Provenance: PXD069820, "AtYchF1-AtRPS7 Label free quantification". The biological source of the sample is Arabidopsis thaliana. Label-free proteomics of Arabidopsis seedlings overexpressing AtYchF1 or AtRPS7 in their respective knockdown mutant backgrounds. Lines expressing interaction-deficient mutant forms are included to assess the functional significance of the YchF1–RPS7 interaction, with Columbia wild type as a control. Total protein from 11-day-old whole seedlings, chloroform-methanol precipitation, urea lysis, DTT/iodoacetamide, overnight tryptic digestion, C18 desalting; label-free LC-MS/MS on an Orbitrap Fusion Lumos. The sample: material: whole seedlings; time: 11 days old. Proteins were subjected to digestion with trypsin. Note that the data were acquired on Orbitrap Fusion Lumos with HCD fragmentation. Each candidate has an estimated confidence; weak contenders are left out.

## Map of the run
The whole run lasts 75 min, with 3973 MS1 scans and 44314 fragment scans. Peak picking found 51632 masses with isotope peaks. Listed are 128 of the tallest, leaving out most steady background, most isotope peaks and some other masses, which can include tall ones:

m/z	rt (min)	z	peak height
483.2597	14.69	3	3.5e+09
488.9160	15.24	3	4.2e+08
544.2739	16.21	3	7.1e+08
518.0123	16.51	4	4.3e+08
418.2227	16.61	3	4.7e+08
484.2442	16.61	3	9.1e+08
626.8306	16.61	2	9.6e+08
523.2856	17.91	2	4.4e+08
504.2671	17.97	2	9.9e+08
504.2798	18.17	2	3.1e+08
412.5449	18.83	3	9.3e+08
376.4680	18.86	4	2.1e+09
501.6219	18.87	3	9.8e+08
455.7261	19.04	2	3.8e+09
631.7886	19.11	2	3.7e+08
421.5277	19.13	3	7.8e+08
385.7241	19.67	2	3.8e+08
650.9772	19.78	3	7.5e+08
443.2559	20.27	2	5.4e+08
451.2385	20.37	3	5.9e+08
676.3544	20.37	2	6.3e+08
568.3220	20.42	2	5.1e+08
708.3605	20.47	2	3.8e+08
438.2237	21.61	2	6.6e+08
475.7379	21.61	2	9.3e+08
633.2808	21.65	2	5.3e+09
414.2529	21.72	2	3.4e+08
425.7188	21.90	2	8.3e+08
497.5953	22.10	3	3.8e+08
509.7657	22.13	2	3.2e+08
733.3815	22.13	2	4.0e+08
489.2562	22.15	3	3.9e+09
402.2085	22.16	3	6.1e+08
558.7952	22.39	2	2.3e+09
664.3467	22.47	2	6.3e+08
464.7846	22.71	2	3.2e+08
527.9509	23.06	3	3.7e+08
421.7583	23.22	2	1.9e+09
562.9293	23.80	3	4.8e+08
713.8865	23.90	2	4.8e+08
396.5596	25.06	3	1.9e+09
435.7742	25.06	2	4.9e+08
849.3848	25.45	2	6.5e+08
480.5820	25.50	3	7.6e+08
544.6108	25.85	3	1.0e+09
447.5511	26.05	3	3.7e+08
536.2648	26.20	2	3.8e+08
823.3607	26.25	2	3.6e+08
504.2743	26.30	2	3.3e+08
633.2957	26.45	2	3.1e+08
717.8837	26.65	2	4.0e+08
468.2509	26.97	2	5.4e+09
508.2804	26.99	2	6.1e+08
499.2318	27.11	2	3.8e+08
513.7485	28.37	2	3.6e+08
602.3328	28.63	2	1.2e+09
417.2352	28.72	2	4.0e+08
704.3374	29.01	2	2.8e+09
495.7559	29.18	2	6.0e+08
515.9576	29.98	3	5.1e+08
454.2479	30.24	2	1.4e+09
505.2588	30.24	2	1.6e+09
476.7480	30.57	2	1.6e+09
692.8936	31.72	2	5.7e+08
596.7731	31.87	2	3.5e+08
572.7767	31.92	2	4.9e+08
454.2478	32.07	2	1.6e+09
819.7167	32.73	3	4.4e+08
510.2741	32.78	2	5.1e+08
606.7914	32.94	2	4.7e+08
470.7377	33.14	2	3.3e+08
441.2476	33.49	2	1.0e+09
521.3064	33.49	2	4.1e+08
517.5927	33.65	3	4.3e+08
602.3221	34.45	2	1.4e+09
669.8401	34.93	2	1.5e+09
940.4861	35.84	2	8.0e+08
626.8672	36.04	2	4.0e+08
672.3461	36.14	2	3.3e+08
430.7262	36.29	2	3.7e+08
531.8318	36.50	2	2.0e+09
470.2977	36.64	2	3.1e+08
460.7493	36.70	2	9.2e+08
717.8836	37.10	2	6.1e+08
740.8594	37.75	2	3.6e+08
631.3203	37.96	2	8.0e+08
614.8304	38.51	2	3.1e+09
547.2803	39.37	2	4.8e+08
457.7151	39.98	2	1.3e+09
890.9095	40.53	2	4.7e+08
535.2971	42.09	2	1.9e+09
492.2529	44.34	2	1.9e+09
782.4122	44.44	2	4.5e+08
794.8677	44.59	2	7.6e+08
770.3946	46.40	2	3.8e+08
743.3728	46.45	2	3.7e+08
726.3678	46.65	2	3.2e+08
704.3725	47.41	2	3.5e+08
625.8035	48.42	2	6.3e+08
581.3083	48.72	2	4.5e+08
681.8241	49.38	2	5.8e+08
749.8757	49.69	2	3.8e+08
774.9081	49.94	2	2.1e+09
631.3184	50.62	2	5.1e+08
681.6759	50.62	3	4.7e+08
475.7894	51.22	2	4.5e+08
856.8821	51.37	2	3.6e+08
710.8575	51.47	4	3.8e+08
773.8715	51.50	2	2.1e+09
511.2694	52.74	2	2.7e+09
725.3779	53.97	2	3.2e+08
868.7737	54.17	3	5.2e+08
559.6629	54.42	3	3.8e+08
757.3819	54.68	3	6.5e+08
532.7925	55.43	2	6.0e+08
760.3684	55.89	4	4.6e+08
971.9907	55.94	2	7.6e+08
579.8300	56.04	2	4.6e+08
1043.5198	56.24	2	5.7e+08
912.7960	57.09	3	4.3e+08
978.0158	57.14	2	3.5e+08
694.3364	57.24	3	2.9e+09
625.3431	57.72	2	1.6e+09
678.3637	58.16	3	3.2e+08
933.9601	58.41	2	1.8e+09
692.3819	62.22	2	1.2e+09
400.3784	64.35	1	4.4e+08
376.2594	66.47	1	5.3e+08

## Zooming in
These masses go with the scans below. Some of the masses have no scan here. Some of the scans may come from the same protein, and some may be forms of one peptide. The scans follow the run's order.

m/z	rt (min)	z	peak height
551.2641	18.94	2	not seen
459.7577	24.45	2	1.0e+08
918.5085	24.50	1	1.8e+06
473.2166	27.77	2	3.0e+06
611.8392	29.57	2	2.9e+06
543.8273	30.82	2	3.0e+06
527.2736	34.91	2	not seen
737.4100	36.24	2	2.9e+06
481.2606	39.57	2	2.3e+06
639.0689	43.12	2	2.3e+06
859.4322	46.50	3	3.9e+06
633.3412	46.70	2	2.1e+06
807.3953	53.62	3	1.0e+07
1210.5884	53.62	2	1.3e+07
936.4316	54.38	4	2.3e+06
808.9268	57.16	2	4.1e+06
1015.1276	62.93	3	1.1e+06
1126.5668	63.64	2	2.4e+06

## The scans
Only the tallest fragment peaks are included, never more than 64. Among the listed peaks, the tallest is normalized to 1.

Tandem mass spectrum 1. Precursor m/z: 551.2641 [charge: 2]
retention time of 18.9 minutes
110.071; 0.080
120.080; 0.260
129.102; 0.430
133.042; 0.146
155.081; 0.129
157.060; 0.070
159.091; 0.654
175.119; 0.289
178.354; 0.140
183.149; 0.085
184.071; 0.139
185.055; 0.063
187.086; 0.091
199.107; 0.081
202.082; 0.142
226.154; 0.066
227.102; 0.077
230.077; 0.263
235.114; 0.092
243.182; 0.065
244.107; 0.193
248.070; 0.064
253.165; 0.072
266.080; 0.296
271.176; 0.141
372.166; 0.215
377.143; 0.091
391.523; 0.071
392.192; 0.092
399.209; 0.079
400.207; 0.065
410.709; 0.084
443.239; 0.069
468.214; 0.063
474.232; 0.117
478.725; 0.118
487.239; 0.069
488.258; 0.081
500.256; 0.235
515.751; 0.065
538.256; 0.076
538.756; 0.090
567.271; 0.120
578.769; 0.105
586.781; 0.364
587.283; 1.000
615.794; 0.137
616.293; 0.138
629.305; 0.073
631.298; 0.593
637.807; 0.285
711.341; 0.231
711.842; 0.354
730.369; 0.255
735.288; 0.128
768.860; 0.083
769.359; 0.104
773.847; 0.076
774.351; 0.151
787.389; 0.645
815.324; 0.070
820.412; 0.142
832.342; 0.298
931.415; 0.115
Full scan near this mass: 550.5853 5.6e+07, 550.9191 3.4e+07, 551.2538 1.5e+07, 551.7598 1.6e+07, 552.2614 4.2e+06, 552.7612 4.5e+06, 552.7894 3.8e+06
Best hit: AGWGVMTSHR (0.90)
Fragment assignments: imm(W) = 159.091; y7 = 787.389; y5 = 631.298; y1 = 175.119; y6 = 730.369; y4 = 500.256; b4 = 372.166; y8-NH3 2+ = 478.725; imm(H) = 110.071; y3 = 399.209; y8 2+ = 487.239; y9 2+ = 515.751

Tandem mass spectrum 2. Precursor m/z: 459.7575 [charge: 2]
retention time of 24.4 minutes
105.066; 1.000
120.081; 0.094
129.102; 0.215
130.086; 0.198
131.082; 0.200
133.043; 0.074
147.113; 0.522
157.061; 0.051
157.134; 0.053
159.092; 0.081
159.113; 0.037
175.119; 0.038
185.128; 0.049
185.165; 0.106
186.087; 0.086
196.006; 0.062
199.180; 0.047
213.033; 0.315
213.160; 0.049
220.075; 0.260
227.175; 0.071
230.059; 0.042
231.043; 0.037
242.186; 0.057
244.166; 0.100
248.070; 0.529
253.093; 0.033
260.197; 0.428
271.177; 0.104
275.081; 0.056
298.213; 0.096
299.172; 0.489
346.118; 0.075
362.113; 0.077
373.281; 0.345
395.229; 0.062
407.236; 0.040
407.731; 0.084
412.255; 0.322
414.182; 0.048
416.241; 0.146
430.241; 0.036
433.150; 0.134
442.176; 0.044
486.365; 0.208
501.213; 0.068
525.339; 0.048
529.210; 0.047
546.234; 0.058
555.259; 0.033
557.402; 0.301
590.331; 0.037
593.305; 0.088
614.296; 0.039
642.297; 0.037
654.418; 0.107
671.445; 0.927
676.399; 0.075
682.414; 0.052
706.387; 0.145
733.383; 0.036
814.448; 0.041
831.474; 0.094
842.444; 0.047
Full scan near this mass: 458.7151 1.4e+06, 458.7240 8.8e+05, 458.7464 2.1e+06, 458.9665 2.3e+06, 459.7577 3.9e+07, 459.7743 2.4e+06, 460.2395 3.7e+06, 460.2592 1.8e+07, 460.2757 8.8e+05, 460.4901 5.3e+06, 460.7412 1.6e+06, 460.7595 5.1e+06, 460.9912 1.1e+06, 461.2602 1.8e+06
Best hit: SC[Carbamidomethyl]NALLLK (0.99)
Fragment assignments: y6 = 671.445; b2 = 248.070; y1 = 147.113; internal NAL = 299.172; y2 = 260.197; y3 = 373.281; internal NALL = 412.255; y5 = 557.402; a2 = 220.075; y1-H2O = 129.102; y4 = 486.365; y1-NH3 = 130.086; y7 2+ = 416.241; b4 = 433.150; y6-NH3 = 654.418; internal ALL = 298.213; y7 = 831.474; internal NA = 186.087; y7-NH3 2+ = 407.731; b3 = 362.113; internal C[Carbamidomethyl]NA = 346.118; imm(C(cam)) = 133.043; internal LL = 227.175; b5 = 546.234; y2-H2O = 242.186; internal C[Carbamidomethyl]N = 275.081; internal AL-CO = 157.134; internal AL = 185.128; b5-NH3 = 529.210; internal LL-CO = 199.180; b2-H2O = 230.059; y7-NH3 = 814.448; b6-NH3 = 642.297

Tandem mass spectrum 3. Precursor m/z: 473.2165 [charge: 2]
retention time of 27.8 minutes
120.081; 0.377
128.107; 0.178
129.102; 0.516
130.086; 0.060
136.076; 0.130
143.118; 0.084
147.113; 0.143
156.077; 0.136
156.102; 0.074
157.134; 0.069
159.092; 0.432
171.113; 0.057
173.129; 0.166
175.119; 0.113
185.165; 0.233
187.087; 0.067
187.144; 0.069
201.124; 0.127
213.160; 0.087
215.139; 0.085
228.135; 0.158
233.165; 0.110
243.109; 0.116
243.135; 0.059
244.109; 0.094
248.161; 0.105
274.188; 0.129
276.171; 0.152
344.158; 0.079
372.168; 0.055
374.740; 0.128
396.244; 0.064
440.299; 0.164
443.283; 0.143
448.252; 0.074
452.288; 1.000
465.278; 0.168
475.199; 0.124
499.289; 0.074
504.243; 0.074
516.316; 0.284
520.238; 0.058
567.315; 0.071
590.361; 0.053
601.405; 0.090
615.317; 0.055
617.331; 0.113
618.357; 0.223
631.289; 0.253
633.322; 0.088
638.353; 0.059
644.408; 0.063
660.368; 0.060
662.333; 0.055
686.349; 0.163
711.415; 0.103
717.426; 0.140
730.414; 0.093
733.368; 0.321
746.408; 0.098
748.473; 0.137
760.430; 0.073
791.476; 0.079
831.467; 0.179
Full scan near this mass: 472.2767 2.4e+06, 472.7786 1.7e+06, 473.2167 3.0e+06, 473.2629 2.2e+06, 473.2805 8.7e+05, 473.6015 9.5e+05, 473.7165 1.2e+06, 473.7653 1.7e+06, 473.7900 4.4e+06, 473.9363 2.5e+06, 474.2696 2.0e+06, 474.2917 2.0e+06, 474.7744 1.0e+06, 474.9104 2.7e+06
Relative to scan 1, the neutral mass is about 156.10 Da lighter. Shared peaks include that scan's b4. Shifted by that mass: that scan's y3 to 243.109 (y2 here), y4 to 344.158 (y3 here), y5 to 475.199 (y4 here), y7 to 631.289 (y6 here).
Best hit: AGWGVMTSH (0.90)
Fragment assignments: imm(W) = 159.092; y6 = 631.289; y1 = 156.077; y4 = 475.199; y2 = 243.109; y3 = 344.158; b4 = 372.168

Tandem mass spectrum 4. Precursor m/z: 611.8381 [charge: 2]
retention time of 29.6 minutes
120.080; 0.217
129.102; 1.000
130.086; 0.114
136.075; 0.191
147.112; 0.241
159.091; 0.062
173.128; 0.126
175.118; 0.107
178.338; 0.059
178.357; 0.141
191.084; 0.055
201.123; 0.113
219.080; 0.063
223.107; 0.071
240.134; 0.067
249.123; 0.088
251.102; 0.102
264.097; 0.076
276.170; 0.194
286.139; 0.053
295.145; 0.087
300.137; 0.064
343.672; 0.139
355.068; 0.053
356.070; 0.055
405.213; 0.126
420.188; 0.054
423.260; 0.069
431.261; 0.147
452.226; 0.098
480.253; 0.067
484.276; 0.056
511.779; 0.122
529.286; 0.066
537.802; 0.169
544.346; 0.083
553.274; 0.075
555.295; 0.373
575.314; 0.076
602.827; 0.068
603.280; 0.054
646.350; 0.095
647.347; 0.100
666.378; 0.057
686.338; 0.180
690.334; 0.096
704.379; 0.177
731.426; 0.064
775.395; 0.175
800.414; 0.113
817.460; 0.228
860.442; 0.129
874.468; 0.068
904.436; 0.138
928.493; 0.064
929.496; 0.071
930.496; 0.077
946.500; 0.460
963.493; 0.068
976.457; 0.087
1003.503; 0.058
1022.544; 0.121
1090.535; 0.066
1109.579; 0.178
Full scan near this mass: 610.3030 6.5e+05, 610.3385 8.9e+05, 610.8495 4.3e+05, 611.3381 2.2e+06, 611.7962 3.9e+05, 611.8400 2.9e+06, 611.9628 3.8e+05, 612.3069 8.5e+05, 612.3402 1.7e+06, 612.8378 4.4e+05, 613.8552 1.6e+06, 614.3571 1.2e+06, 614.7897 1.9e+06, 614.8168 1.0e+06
Best hit: ISGDALKDLYK (0.90); else FKELC[Carbamidomethyl]IGNLK as its M+1 isotope (0.05)
Fragment assignments for the first candidate: y1-H2O = 129.102; y10 2+ = 555.295; y1 = 147.112; imm(Y) = 136.075; y10 = 1109.579; a2 = 173.128; y9 2+ = 511.779; y9 = 1022.544; y1-NH3 = 130.086; b8 = 800.414; b2 = 201.123; y3 = 423.260; parent-H2O 2+ = 602.827; b3-H2O = 240.134; y5 = 666.378

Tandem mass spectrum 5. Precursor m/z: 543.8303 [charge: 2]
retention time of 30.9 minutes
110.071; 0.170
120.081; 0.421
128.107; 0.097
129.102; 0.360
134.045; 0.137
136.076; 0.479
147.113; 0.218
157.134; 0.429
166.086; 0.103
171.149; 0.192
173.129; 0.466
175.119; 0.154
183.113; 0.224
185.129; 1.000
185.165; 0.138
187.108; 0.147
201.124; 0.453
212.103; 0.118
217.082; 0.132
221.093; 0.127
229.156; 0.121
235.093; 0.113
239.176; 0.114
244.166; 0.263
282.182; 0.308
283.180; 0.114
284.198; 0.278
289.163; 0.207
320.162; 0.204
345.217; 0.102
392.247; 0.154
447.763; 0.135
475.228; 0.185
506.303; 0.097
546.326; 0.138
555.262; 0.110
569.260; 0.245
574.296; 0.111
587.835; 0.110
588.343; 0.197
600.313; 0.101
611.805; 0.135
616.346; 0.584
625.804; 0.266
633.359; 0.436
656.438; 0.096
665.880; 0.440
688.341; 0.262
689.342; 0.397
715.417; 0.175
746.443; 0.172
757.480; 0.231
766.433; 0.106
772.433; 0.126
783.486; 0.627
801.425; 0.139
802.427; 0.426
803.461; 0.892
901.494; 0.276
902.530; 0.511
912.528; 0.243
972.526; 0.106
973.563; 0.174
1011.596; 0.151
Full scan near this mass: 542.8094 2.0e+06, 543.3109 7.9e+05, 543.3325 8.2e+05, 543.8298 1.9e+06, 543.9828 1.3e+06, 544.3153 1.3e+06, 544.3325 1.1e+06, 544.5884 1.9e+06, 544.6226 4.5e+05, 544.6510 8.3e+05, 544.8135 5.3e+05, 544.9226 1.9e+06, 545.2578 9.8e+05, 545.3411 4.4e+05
Best hit: LAVGLSTGQIK (0.99)
Fragment assignments: b2 = 185.129; y8 = 803.461; y9 = 902.530; y6 = 633.359; a2 = 157.134; y1-H2O = 129.102; b3 = 284.198; y1 = 147.113; y10 = 973.563; y7 = 746.443; y5 = 546.326

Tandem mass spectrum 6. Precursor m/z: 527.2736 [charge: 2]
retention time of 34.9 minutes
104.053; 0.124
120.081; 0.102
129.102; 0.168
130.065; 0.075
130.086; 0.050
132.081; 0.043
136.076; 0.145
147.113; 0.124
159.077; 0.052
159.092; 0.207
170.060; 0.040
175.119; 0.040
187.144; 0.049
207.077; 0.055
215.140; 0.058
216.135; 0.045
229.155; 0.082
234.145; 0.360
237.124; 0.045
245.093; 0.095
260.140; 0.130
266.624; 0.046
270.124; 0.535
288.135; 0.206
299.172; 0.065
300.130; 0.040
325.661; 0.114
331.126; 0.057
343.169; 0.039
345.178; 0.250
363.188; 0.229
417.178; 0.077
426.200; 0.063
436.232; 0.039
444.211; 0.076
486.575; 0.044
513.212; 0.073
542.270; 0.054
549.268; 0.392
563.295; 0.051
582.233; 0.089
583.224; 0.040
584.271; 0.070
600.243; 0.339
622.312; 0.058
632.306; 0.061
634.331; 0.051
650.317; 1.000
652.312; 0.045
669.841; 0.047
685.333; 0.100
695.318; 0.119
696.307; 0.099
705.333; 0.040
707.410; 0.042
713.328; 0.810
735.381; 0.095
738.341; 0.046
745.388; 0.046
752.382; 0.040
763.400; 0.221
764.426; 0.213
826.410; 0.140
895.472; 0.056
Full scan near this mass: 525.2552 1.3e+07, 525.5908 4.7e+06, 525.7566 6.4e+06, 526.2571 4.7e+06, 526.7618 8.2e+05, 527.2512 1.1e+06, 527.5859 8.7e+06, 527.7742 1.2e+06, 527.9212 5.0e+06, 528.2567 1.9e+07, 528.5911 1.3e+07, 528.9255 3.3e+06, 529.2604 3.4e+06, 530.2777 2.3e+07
Best hit: ASMGSFAAALK (0.90)
Fragment assignments: y8 = 764.426; y1-H2O = 129.102; y1 = 147.113; imm(M) = 104.053; imm(F) = 120.081; y9 = 895.472; b2 = 159.077; y1-NH3 = 130.086; y7 = 707.410

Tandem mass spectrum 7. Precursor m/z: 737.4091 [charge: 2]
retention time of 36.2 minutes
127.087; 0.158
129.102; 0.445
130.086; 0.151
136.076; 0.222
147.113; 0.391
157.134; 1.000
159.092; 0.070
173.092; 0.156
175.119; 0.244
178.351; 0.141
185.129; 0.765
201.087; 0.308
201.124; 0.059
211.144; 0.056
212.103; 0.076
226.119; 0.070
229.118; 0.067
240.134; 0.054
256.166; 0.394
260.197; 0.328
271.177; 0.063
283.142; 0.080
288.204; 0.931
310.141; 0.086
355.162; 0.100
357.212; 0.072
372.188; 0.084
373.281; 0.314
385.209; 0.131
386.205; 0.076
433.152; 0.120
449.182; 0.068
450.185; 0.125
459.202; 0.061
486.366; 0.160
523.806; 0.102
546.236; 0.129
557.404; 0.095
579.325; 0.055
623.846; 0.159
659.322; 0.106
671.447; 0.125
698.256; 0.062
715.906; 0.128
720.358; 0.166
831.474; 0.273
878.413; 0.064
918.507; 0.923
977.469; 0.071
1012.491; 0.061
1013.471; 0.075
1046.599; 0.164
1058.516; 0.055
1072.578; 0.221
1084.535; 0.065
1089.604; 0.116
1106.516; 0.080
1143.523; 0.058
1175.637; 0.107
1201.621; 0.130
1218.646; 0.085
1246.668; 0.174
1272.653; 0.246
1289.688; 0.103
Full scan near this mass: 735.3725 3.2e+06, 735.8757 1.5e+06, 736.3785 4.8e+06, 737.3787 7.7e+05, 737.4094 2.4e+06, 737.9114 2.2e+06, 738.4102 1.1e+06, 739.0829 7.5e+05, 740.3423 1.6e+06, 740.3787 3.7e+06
Against scan 2, this peptide measures about 555.30 Da heavier. The peaks in common include that scan's y1, y2, y3, y4, y5, y6 and y7.
Best hit: AIAEK[Carbamyl]SC[Carbamidomethyl]NALLLK (0.90)
Fragment assignments: a2 = 157.134; y8 = 918.507; b2 = 185.129; y1-H2O = 129.102; b3 = 256.166; y1 = 147.113; y2 = 260.197; y3 = 373.281; internal AE = 201.087; y7 = 831.474; y11-NH3 = 1272.653; y9-NH3 = 1072.578; y4 = 486.366; internal AE-CO = 173.092; y1-NH3 = 130.086; b4 = 385.209; y10-NH3 = 1201.621; y6 = 671.447; internal SC[Carbamidomethyl]NA = 433.152; y9 = 1089.604; y11 = 1289.688; y5 = 557.404; y10 = 1218.646; internal AEK[Carbamyl] = 372.188; a4 = 357.212; internal C[Carbamidomethyl]NAL = 459.202

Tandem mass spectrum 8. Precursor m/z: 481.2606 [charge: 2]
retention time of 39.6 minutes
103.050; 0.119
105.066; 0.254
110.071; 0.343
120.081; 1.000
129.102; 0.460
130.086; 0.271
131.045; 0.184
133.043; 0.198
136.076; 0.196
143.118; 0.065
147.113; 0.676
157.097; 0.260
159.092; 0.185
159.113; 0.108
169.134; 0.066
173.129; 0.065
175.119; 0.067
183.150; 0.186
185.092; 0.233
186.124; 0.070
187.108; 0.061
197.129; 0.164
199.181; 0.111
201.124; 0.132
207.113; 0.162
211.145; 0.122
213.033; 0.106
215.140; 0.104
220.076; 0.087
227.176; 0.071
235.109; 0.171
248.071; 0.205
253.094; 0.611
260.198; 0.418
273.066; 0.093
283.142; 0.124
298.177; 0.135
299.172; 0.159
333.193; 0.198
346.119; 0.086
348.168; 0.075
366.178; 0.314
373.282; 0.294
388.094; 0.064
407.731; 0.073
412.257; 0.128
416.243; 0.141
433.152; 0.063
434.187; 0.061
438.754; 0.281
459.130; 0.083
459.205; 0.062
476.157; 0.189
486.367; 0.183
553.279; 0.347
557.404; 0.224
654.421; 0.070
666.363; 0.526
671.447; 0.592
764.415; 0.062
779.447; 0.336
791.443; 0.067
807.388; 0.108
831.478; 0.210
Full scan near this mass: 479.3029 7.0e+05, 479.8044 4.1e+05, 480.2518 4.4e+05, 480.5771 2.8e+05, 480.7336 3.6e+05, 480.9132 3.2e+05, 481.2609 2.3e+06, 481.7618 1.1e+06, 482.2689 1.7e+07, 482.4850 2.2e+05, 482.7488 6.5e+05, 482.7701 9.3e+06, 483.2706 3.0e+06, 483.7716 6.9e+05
Compared with scan 2, this peptide measures about 43.01 Da heavier. The peaks in common include scan 2's y1, y2, y3, y4, y5, y6, y7 and y7 2+. Moved by the same mass: scan 2's b4 to 476.157.
Best hit: [Carbamyl]-SC[Carbamidomethyl]NALLLK (0.90)
Fragment assignments: y1 = 147.113; y6 = 671.447; y1-H2O = 129.102; y2 = 260.198; y3 = 373.282; y1-NH3 = 130.086; y5 = 557.404; y7 = 831.478; imm(C(cam)) = 133.043; b4 = 476.157; b1 = 131.045; y4 = 486.367; internal NAL = 299.172; y7 2+ = 416.243; internal NALL = 412.257; a1 = 103.050; b2-H2O = 273.066; internal C[Carbamidomethyl]NA = 346.119; b4-NH3 = 459.130; y7-NH3 2+ = 407.731; y6-NH3 = 654.421; b3-NH3 = 388.094; internal C[Carbamidomethyl]NAL = 459.205

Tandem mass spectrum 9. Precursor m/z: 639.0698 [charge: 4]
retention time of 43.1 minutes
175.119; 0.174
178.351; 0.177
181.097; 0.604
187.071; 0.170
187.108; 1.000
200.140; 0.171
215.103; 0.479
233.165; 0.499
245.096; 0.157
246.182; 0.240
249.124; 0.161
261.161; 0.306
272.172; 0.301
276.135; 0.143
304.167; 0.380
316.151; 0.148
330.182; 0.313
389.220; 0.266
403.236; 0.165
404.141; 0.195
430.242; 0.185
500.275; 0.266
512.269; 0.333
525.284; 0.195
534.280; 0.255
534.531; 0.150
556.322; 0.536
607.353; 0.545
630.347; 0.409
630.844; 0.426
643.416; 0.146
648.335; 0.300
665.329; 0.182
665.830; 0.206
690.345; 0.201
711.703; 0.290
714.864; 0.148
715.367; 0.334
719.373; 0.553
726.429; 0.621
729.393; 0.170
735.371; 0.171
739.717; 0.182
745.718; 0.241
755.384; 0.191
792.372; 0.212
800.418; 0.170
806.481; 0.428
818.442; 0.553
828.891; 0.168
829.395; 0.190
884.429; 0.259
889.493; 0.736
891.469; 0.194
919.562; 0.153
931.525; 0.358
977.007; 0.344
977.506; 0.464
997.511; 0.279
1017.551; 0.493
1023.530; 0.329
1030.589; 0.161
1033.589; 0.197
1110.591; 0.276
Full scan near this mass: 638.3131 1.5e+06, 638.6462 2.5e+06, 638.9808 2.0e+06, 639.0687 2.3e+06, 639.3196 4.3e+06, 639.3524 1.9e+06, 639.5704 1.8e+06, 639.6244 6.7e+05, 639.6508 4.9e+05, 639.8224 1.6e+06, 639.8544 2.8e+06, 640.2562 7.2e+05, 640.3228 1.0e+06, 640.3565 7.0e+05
Best hit: no confident match

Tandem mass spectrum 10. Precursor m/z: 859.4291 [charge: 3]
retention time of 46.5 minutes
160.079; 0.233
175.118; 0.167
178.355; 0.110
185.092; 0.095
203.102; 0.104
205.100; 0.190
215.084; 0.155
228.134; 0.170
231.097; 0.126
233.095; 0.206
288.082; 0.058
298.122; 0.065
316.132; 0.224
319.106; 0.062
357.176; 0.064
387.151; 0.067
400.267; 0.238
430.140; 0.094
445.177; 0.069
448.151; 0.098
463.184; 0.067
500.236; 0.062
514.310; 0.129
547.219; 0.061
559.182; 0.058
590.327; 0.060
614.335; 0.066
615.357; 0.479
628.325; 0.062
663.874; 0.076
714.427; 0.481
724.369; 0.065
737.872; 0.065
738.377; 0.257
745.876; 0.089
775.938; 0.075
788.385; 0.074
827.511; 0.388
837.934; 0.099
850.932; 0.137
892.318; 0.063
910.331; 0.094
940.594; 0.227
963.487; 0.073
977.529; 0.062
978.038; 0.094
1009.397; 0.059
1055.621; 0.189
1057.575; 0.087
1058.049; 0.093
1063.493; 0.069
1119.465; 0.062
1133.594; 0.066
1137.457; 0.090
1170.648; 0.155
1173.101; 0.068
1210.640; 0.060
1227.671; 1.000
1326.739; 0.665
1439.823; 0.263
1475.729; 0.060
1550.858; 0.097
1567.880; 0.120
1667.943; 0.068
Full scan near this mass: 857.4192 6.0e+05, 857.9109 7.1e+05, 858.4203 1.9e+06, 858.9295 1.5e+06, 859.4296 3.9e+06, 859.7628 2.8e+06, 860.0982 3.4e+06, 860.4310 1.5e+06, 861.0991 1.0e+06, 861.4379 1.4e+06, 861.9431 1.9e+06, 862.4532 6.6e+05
Best hit: MTTEC[Carbamidomethyl]GTEVQIVGDDLLVTNPKR (0.99)
Fragment assignments: y11 = 1227.671; y12 = 1326.739; y6 = 714.427; y5 = 615.357; y7 = 827.511; y13 = 1439.823; y3 = 400.267; y8 = 940.594; b3-H2O = 316.132; b2 = 233.095; a2 = 205.100; y9 = 1055.621; internal VQ = 228.134; y1 = 175.118; b2-H2O = 215.084; y10 = 1170.648; y4 = 514.310; internal TE = 231.097; y14 = 1567.880; internal TT = 203.102; internal TEC[Carbamidomethyl]G = 448.151; y14-NH3 = 1550.858; internal TT-H2O = 185.092; b8 = 910.331; y18 2+ 13C = 978.038; b10 = 1137.457; y12 2+ = 663.874; y14-NH3 2+ = 775.938; b4-H2O = 445.177; internal VGDD = 387.151; b4 = 463.184; y11 2+ = 614.335; internal EVQ = 357.176; b8-H2O = 892.318; internal C[Carbamidomethyl]GT = 319.106; y18 2+ = 977.529; y11-NH3 = 1210.640; b9 = 1009.397; internal GDD = 288.082

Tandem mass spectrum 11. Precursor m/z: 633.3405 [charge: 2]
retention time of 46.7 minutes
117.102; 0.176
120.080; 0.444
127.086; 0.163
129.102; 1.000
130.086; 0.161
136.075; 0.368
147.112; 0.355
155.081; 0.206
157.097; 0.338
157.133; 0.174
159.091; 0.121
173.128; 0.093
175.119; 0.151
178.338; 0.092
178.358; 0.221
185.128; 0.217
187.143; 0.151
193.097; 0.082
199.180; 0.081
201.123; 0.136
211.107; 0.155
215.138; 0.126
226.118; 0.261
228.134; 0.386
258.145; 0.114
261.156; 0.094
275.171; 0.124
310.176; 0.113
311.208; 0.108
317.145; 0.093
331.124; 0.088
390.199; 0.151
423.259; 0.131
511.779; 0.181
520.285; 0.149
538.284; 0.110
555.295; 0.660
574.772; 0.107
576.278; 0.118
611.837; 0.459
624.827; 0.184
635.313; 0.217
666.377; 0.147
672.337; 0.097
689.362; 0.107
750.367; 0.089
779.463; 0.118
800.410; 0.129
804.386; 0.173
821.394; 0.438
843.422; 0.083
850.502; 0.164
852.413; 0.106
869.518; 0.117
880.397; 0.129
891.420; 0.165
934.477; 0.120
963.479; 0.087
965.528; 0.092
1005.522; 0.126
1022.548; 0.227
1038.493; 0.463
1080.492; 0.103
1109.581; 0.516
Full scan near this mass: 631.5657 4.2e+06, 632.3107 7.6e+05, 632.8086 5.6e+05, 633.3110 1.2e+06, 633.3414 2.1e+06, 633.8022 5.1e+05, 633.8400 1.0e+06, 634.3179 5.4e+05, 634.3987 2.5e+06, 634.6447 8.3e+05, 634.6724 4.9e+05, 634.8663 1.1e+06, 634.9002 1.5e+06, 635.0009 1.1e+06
Against scan 4, the neutral mass is about 43.00 Da heavier. The peaks in common include that scan's y1, y3, y5, y9, y9 2+, y10 and y10 2+. Shifted by that mass: scan 4's b8 to 843.422.
Best hit: [Carbamyl]-ISGDALKDLYK (0.90)
Fragment assignments: a1 = 129.102; y10 2+ = 555.295; y10 = 1109.581; imm(Y) = 136.075; y1 = 147.112; b1 = 157.097; b2-H2O = 226.118; y9 = 1022.548; internal AL = 185.128; parent-NH3 2+ = 624.827; y9 2+ = 511.779; internal AL-CO = 157.133; y7 = 850.502; y1-NH3 = 130.086; y5 = 666.377; y3 = 423.259; y9-NH3 = 1005.522; y6 = 779.463; y2 = 310.176; y4 = 538.284; y8 = 965.528; internal SGDA = 331.124; b8 = 843.422

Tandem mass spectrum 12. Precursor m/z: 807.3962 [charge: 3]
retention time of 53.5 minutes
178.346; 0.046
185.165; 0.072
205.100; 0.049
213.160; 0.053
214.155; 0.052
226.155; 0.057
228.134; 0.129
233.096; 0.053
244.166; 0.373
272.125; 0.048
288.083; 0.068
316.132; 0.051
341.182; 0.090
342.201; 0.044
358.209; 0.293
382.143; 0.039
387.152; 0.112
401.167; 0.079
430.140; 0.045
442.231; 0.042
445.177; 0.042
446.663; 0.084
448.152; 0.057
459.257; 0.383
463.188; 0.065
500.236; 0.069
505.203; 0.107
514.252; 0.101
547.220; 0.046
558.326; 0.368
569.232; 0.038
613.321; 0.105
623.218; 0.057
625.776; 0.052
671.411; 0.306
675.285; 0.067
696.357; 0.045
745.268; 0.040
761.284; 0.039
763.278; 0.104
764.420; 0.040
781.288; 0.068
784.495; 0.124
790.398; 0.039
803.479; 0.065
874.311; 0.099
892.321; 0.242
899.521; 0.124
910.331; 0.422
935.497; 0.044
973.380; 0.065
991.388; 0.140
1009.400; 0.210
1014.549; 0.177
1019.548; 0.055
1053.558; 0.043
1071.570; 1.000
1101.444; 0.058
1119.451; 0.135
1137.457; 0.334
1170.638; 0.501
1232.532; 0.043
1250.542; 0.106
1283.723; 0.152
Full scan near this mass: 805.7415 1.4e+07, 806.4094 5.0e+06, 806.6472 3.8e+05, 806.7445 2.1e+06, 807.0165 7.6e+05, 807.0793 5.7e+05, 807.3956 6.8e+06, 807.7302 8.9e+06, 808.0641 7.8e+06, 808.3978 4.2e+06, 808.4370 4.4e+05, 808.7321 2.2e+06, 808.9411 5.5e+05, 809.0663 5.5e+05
Compared with scan 10, this peptide measures about 156.10 Da lighter. Recurring here: scan 10's b2, b4, b8, b9 and b10. Shifted by that mass: that scan's y3 to 244.166 (y2 here), y4 to 358.209 (y3 here), y5 to 459.257 (y4 here), y6 to 558.326 (y5 here), y7 to 671.411 (y6 here).
Best hit: MTTEC[Carbamidomethyl]GTEVQIVGDDLLVTNPK (0.99)
Fragment assignments: y10 = 1071.570; y11 = 1170.638; b8 = 910.331; y4 = 459.257; y2 = 244.166; y5 = 558.326; b10 = 1137.457; y6 = 671.411; y3 = 358.209; b8-H2O = 892.321; b9 = 1009.400; y9 = 1014.549; y12 = 1283.723; b9-H2O = 991.388; b10-H2O = 1119.451; internal VQ = 228.134; y7 = 784.495; y8 = 899.521; internal VGDD = 387.152; b11 = 1250.542; b7-H2O = 763.278; y3-NH3 = 341.182; internal GDDL = 401.167; internal IV-CO = 185.165; internal GDD = 288.083; b7 = 781.288; b4 = 463.188; internal TEC[Carbamidomethyl]G = 448.152; b5 = 623.218; y2-H2O = 226.155; internal IV = 213.160; b2 = 233.096; b3-H2O = 316.132; a2 = 205.100; internal VGD = 272.125; internal DLL = 342.201; b11-H2O = 1232.532; y10-H2O = 1053.558; y4-NH3 = 442.231; b4-H2O = 445.177

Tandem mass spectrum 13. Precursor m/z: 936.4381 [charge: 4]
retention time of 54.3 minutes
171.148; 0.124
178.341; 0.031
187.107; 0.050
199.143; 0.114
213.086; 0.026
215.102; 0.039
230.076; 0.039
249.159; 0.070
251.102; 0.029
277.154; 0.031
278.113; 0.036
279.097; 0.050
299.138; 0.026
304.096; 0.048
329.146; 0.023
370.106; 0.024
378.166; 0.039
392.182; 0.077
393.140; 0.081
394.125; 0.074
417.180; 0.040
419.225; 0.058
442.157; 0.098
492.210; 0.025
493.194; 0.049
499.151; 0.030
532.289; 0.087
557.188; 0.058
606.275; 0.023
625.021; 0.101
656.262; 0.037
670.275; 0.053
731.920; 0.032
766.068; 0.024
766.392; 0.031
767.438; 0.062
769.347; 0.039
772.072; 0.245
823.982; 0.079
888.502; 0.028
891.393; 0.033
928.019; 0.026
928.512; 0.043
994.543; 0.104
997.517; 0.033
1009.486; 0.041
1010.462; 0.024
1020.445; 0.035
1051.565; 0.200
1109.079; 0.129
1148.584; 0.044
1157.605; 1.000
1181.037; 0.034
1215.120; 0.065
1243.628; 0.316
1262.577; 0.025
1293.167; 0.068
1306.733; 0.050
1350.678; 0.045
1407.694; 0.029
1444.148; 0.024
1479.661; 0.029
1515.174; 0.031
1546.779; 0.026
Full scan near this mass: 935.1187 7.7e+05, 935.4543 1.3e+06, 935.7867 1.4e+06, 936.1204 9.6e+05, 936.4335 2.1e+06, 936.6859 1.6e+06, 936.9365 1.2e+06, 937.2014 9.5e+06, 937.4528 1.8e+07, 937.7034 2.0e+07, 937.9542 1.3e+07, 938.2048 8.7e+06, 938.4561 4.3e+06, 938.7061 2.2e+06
Best hit: VVIGMDVAASEFYSEDKTYDLNFKEENNN[Deamidated]GSQK (0.70); else VVIGMDVAASEFYSEDKTYDLNFKEEN[Deamidated]NNGSQK (0.10); else VVIGMDVAASEFYSEDKTYDLNFKEENN[Deamidated]NGSQK (0.10); else something else (0.10)
Fragment assignments for the first candidate: a2 = 171.148; b2 = 199.143; y4 = 419.225; y9 = 1020.445; y20 2+ = 1181.037; y8 = 891.393; y26 2+ = 1515.174; y25 2+ = 1479.661; y21 2+ = 1262.577; y24 2+ = 1444.148; y26 3+ = 1010.462

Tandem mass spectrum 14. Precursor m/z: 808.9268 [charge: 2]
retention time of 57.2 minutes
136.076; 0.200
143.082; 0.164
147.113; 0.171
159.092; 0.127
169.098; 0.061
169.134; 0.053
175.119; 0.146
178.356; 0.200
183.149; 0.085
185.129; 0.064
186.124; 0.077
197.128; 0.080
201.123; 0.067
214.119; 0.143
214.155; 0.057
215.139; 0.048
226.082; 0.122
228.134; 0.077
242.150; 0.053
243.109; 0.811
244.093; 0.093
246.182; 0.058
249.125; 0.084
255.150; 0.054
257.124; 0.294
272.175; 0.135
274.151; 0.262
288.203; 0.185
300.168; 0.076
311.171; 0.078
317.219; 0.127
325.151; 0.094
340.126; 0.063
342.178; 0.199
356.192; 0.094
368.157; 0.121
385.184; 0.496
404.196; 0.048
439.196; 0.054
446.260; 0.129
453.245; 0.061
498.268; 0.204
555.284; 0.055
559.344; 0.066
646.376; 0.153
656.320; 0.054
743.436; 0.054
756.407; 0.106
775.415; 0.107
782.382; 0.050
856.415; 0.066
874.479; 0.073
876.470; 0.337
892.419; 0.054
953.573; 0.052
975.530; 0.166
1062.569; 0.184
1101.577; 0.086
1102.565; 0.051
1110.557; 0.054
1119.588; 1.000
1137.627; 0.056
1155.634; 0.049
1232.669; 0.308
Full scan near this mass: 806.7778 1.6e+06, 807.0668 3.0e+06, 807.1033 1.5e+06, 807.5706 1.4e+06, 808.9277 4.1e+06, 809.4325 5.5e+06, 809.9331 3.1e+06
Best hit: [Carbamyl]-VNQIGSVTESIEAVK (0.85); else something else (0.15)
Fragment assignments: y11 = 1119.588; internal NQ = 243.109; b3 = 385.184; y8 = 876.470; y12 = 1232.669; b2 = 257.124; b4 = 498.268; y10 = 1062.569; y1 = 147.113; y9 = 975.530; b1 = 143.082; y6 = 646.376; y4 = 446.260; y3 = 317.219; b3-NH3 = 368.157; y7 = 775.415; internal NQI = 356.192; y11-H2O = 1101.577; internal VT = 201.123; y5 = 559.344; y2 = 246.182; internal QI-CO = 214.155; b5 = 555.284; internal QI = 242.150; y11-NH3 = 1102.565

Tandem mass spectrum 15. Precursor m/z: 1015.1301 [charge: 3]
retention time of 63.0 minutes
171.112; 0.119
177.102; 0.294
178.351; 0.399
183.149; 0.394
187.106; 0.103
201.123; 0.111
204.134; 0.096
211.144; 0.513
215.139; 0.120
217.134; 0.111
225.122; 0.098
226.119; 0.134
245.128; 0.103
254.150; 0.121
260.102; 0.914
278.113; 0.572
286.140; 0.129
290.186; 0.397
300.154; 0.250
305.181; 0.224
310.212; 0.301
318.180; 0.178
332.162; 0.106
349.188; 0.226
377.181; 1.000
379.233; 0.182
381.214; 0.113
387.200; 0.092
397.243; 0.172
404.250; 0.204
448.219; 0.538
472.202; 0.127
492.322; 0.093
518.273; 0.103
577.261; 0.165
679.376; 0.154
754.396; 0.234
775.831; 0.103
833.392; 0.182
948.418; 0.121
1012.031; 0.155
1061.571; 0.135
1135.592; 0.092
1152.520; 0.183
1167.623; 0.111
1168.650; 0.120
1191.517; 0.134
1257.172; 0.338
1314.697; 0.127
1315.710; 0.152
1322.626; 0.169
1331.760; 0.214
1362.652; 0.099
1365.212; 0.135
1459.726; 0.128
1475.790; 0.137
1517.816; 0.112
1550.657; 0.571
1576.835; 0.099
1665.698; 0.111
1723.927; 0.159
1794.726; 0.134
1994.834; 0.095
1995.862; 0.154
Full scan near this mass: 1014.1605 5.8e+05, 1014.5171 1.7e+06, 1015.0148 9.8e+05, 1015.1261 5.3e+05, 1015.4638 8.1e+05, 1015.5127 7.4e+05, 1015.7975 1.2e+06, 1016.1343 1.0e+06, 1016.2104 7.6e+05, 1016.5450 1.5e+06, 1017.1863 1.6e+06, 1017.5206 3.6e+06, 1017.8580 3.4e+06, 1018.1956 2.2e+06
Best hit: [Carbamyl]-SFVAEYPIVSIEDPFDQDDWEHYAK (0.90)
Fragment assignments: b3 = 377.181; b2-H2O = 260.102; b2 = 278.113; y12 = 1550.657; b4 = 448.219; internal PIV = 310.212; internal VAE = 300.154; a3 = 349.188; y19 2+ = 1152.520; y6 = 833.392; internal FVA = 318.180; internal PIVS = 397.243; b5 = 577.261; y9 = 1191.517; y14 = 1794.726; y7 = 948.418; y3 = 381.214; y2-NH3 = 201.123; y13 = 1665.698; y12 2+ = 775.831; y4 = 518.273; y16 = 1994.834

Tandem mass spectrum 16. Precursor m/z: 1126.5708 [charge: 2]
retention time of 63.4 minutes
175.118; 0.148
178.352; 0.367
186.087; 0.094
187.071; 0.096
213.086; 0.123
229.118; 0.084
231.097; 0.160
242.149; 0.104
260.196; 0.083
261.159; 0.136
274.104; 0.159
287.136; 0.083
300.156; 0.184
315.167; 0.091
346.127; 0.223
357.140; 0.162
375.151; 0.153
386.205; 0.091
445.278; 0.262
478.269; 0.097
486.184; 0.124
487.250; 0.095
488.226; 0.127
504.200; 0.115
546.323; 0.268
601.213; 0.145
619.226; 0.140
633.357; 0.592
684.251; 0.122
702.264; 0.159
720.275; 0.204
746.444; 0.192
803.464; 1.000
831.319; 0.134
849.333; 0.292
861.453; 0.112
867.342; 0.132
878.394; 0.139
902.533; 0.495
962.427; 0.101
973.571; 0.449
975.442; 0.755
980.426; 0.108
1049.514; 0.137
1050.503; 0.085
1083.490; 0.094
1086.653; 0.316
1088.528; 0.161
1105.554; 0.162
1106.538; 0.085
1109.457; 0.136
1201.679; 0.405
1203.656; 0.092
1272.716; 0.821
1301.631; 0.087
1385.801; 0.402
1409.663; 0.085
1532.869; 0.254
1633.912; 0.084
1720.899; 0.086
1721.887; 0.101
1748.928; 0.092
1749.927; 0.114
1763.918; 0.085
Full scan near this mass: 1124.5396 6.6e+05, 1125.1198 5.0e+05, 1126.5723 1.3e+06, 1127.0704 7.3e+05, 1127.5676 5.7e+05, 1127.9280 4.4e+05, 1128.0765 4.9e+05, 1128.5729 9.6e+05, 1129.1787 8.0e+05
Compared with scan 5, this peptide measures about 1165.48 Da heavier. Recurring here: that scan's y5, y6, y7, y8, y9 and y10.
Best hit: SGETEDTFIADLAVGLSTGQIK (0.99)
Fragment assignments: y8 = 803.464; y13 = 1272.716; y6 = 633.357; y9 = 902.533; y10 = 973.571; y12 = 1201.679; y14 = 1385.801; y11 = 1086.653; b8-H2O = 849.333; y5 = 546.323; y4 = 445.278; y15 = 1532.869; internal TED = 346.127; b7 = 720.275; y7 = 746.444; internal IAD = 300.156; b4-H2O = 357.140; internal ET = 231.097; b3 = 274.104; b7-H2O = 702.264; b4 = 375.151; b6-H2O = 601.213; b6 = 619.226; internal FI = 261.159; b8 = 867.342; b5-H2O = 486.184; internal ET-H2O = 213.086; b5 = 504.200; y17 13C = 1749.927; b9 = 980.426; internal QI = 242.149; internal GE = 187.071; internal GQ = 186.087; y17 = 1748.928; y16 = 1633.912; internal DL = 229.118; y2 = 260.196; internal TGQ = 287.136

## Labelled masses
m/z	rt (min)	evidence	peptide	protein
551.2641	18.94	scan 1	AGWGVMTSHR	ENO2
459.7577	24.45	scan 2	SC[Carbamidomethyl]NALLLK	ENO2 (or a close relative)
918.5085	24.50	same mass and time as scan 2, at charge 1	SC[Carbamidomethyl]NALLLK	ENO2 (or a close relative)
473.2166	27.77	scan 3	AGWGVMTSH	ENO2
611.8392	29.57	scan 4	ISGDALKDLYK	ENO2
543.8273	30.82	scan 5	LAVGLSTGQIK	ENO2
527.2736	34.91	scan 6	ASMGSFAAALK	At3g23300 (or a close relative)
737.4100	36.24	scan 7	AIAEK[Carbamyl]SC[Carbamidomethyl]NALLLK	ENO2
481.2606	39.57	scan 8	[Carbamyl]-SC[Carbamidomethyl]NALLLK	ENO2 (or a close relative)
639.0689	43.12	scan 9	no label	-
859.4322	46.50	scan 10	MTTEC[Carbamidomethyl]GTEVQIVGDDLLVTNPKR	ENO2
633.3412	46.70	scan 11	[Carbamyl]-ISGDALKDLYK	ENO2
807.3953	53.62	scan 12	MTTEC[Carbamidomethyl]GTEVQIVGDDLLVTNPK	ENO2
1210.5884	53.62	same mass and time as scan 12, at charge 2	MTTEC[Carbamidomethyl]GTEVQIVGDDLLVTNPK	ENO2
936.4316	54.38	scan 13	VVIGMDVAASEFYSEDKTYDLNFKEENNN[Deamidated]GSQK (site uncertain)	ENO2
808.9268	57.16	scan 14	[Carbamyl]-VNQIGSVTESIEAVK	ENO2
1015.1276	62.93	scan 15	[Carbamyl]-SFVAEYPIVSIEDPFDQDDWEHYAK	ENO2
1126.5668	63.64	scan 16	SGETEDTFIADLAVGLSTGQIK	ENO2

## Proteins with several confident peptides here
- Scans 1, 2, 3, 4, 5, 7, 8, 10, 11, 12, 13, 14, 15 and 16: 12 peptides of Bifunctional enolase 2/transcriptional activator (ENO2, P25696). These scans cover residues 245-336, 340-367 and 372-403 of its 444 residues. 1 of the peptides could also come from a close relative.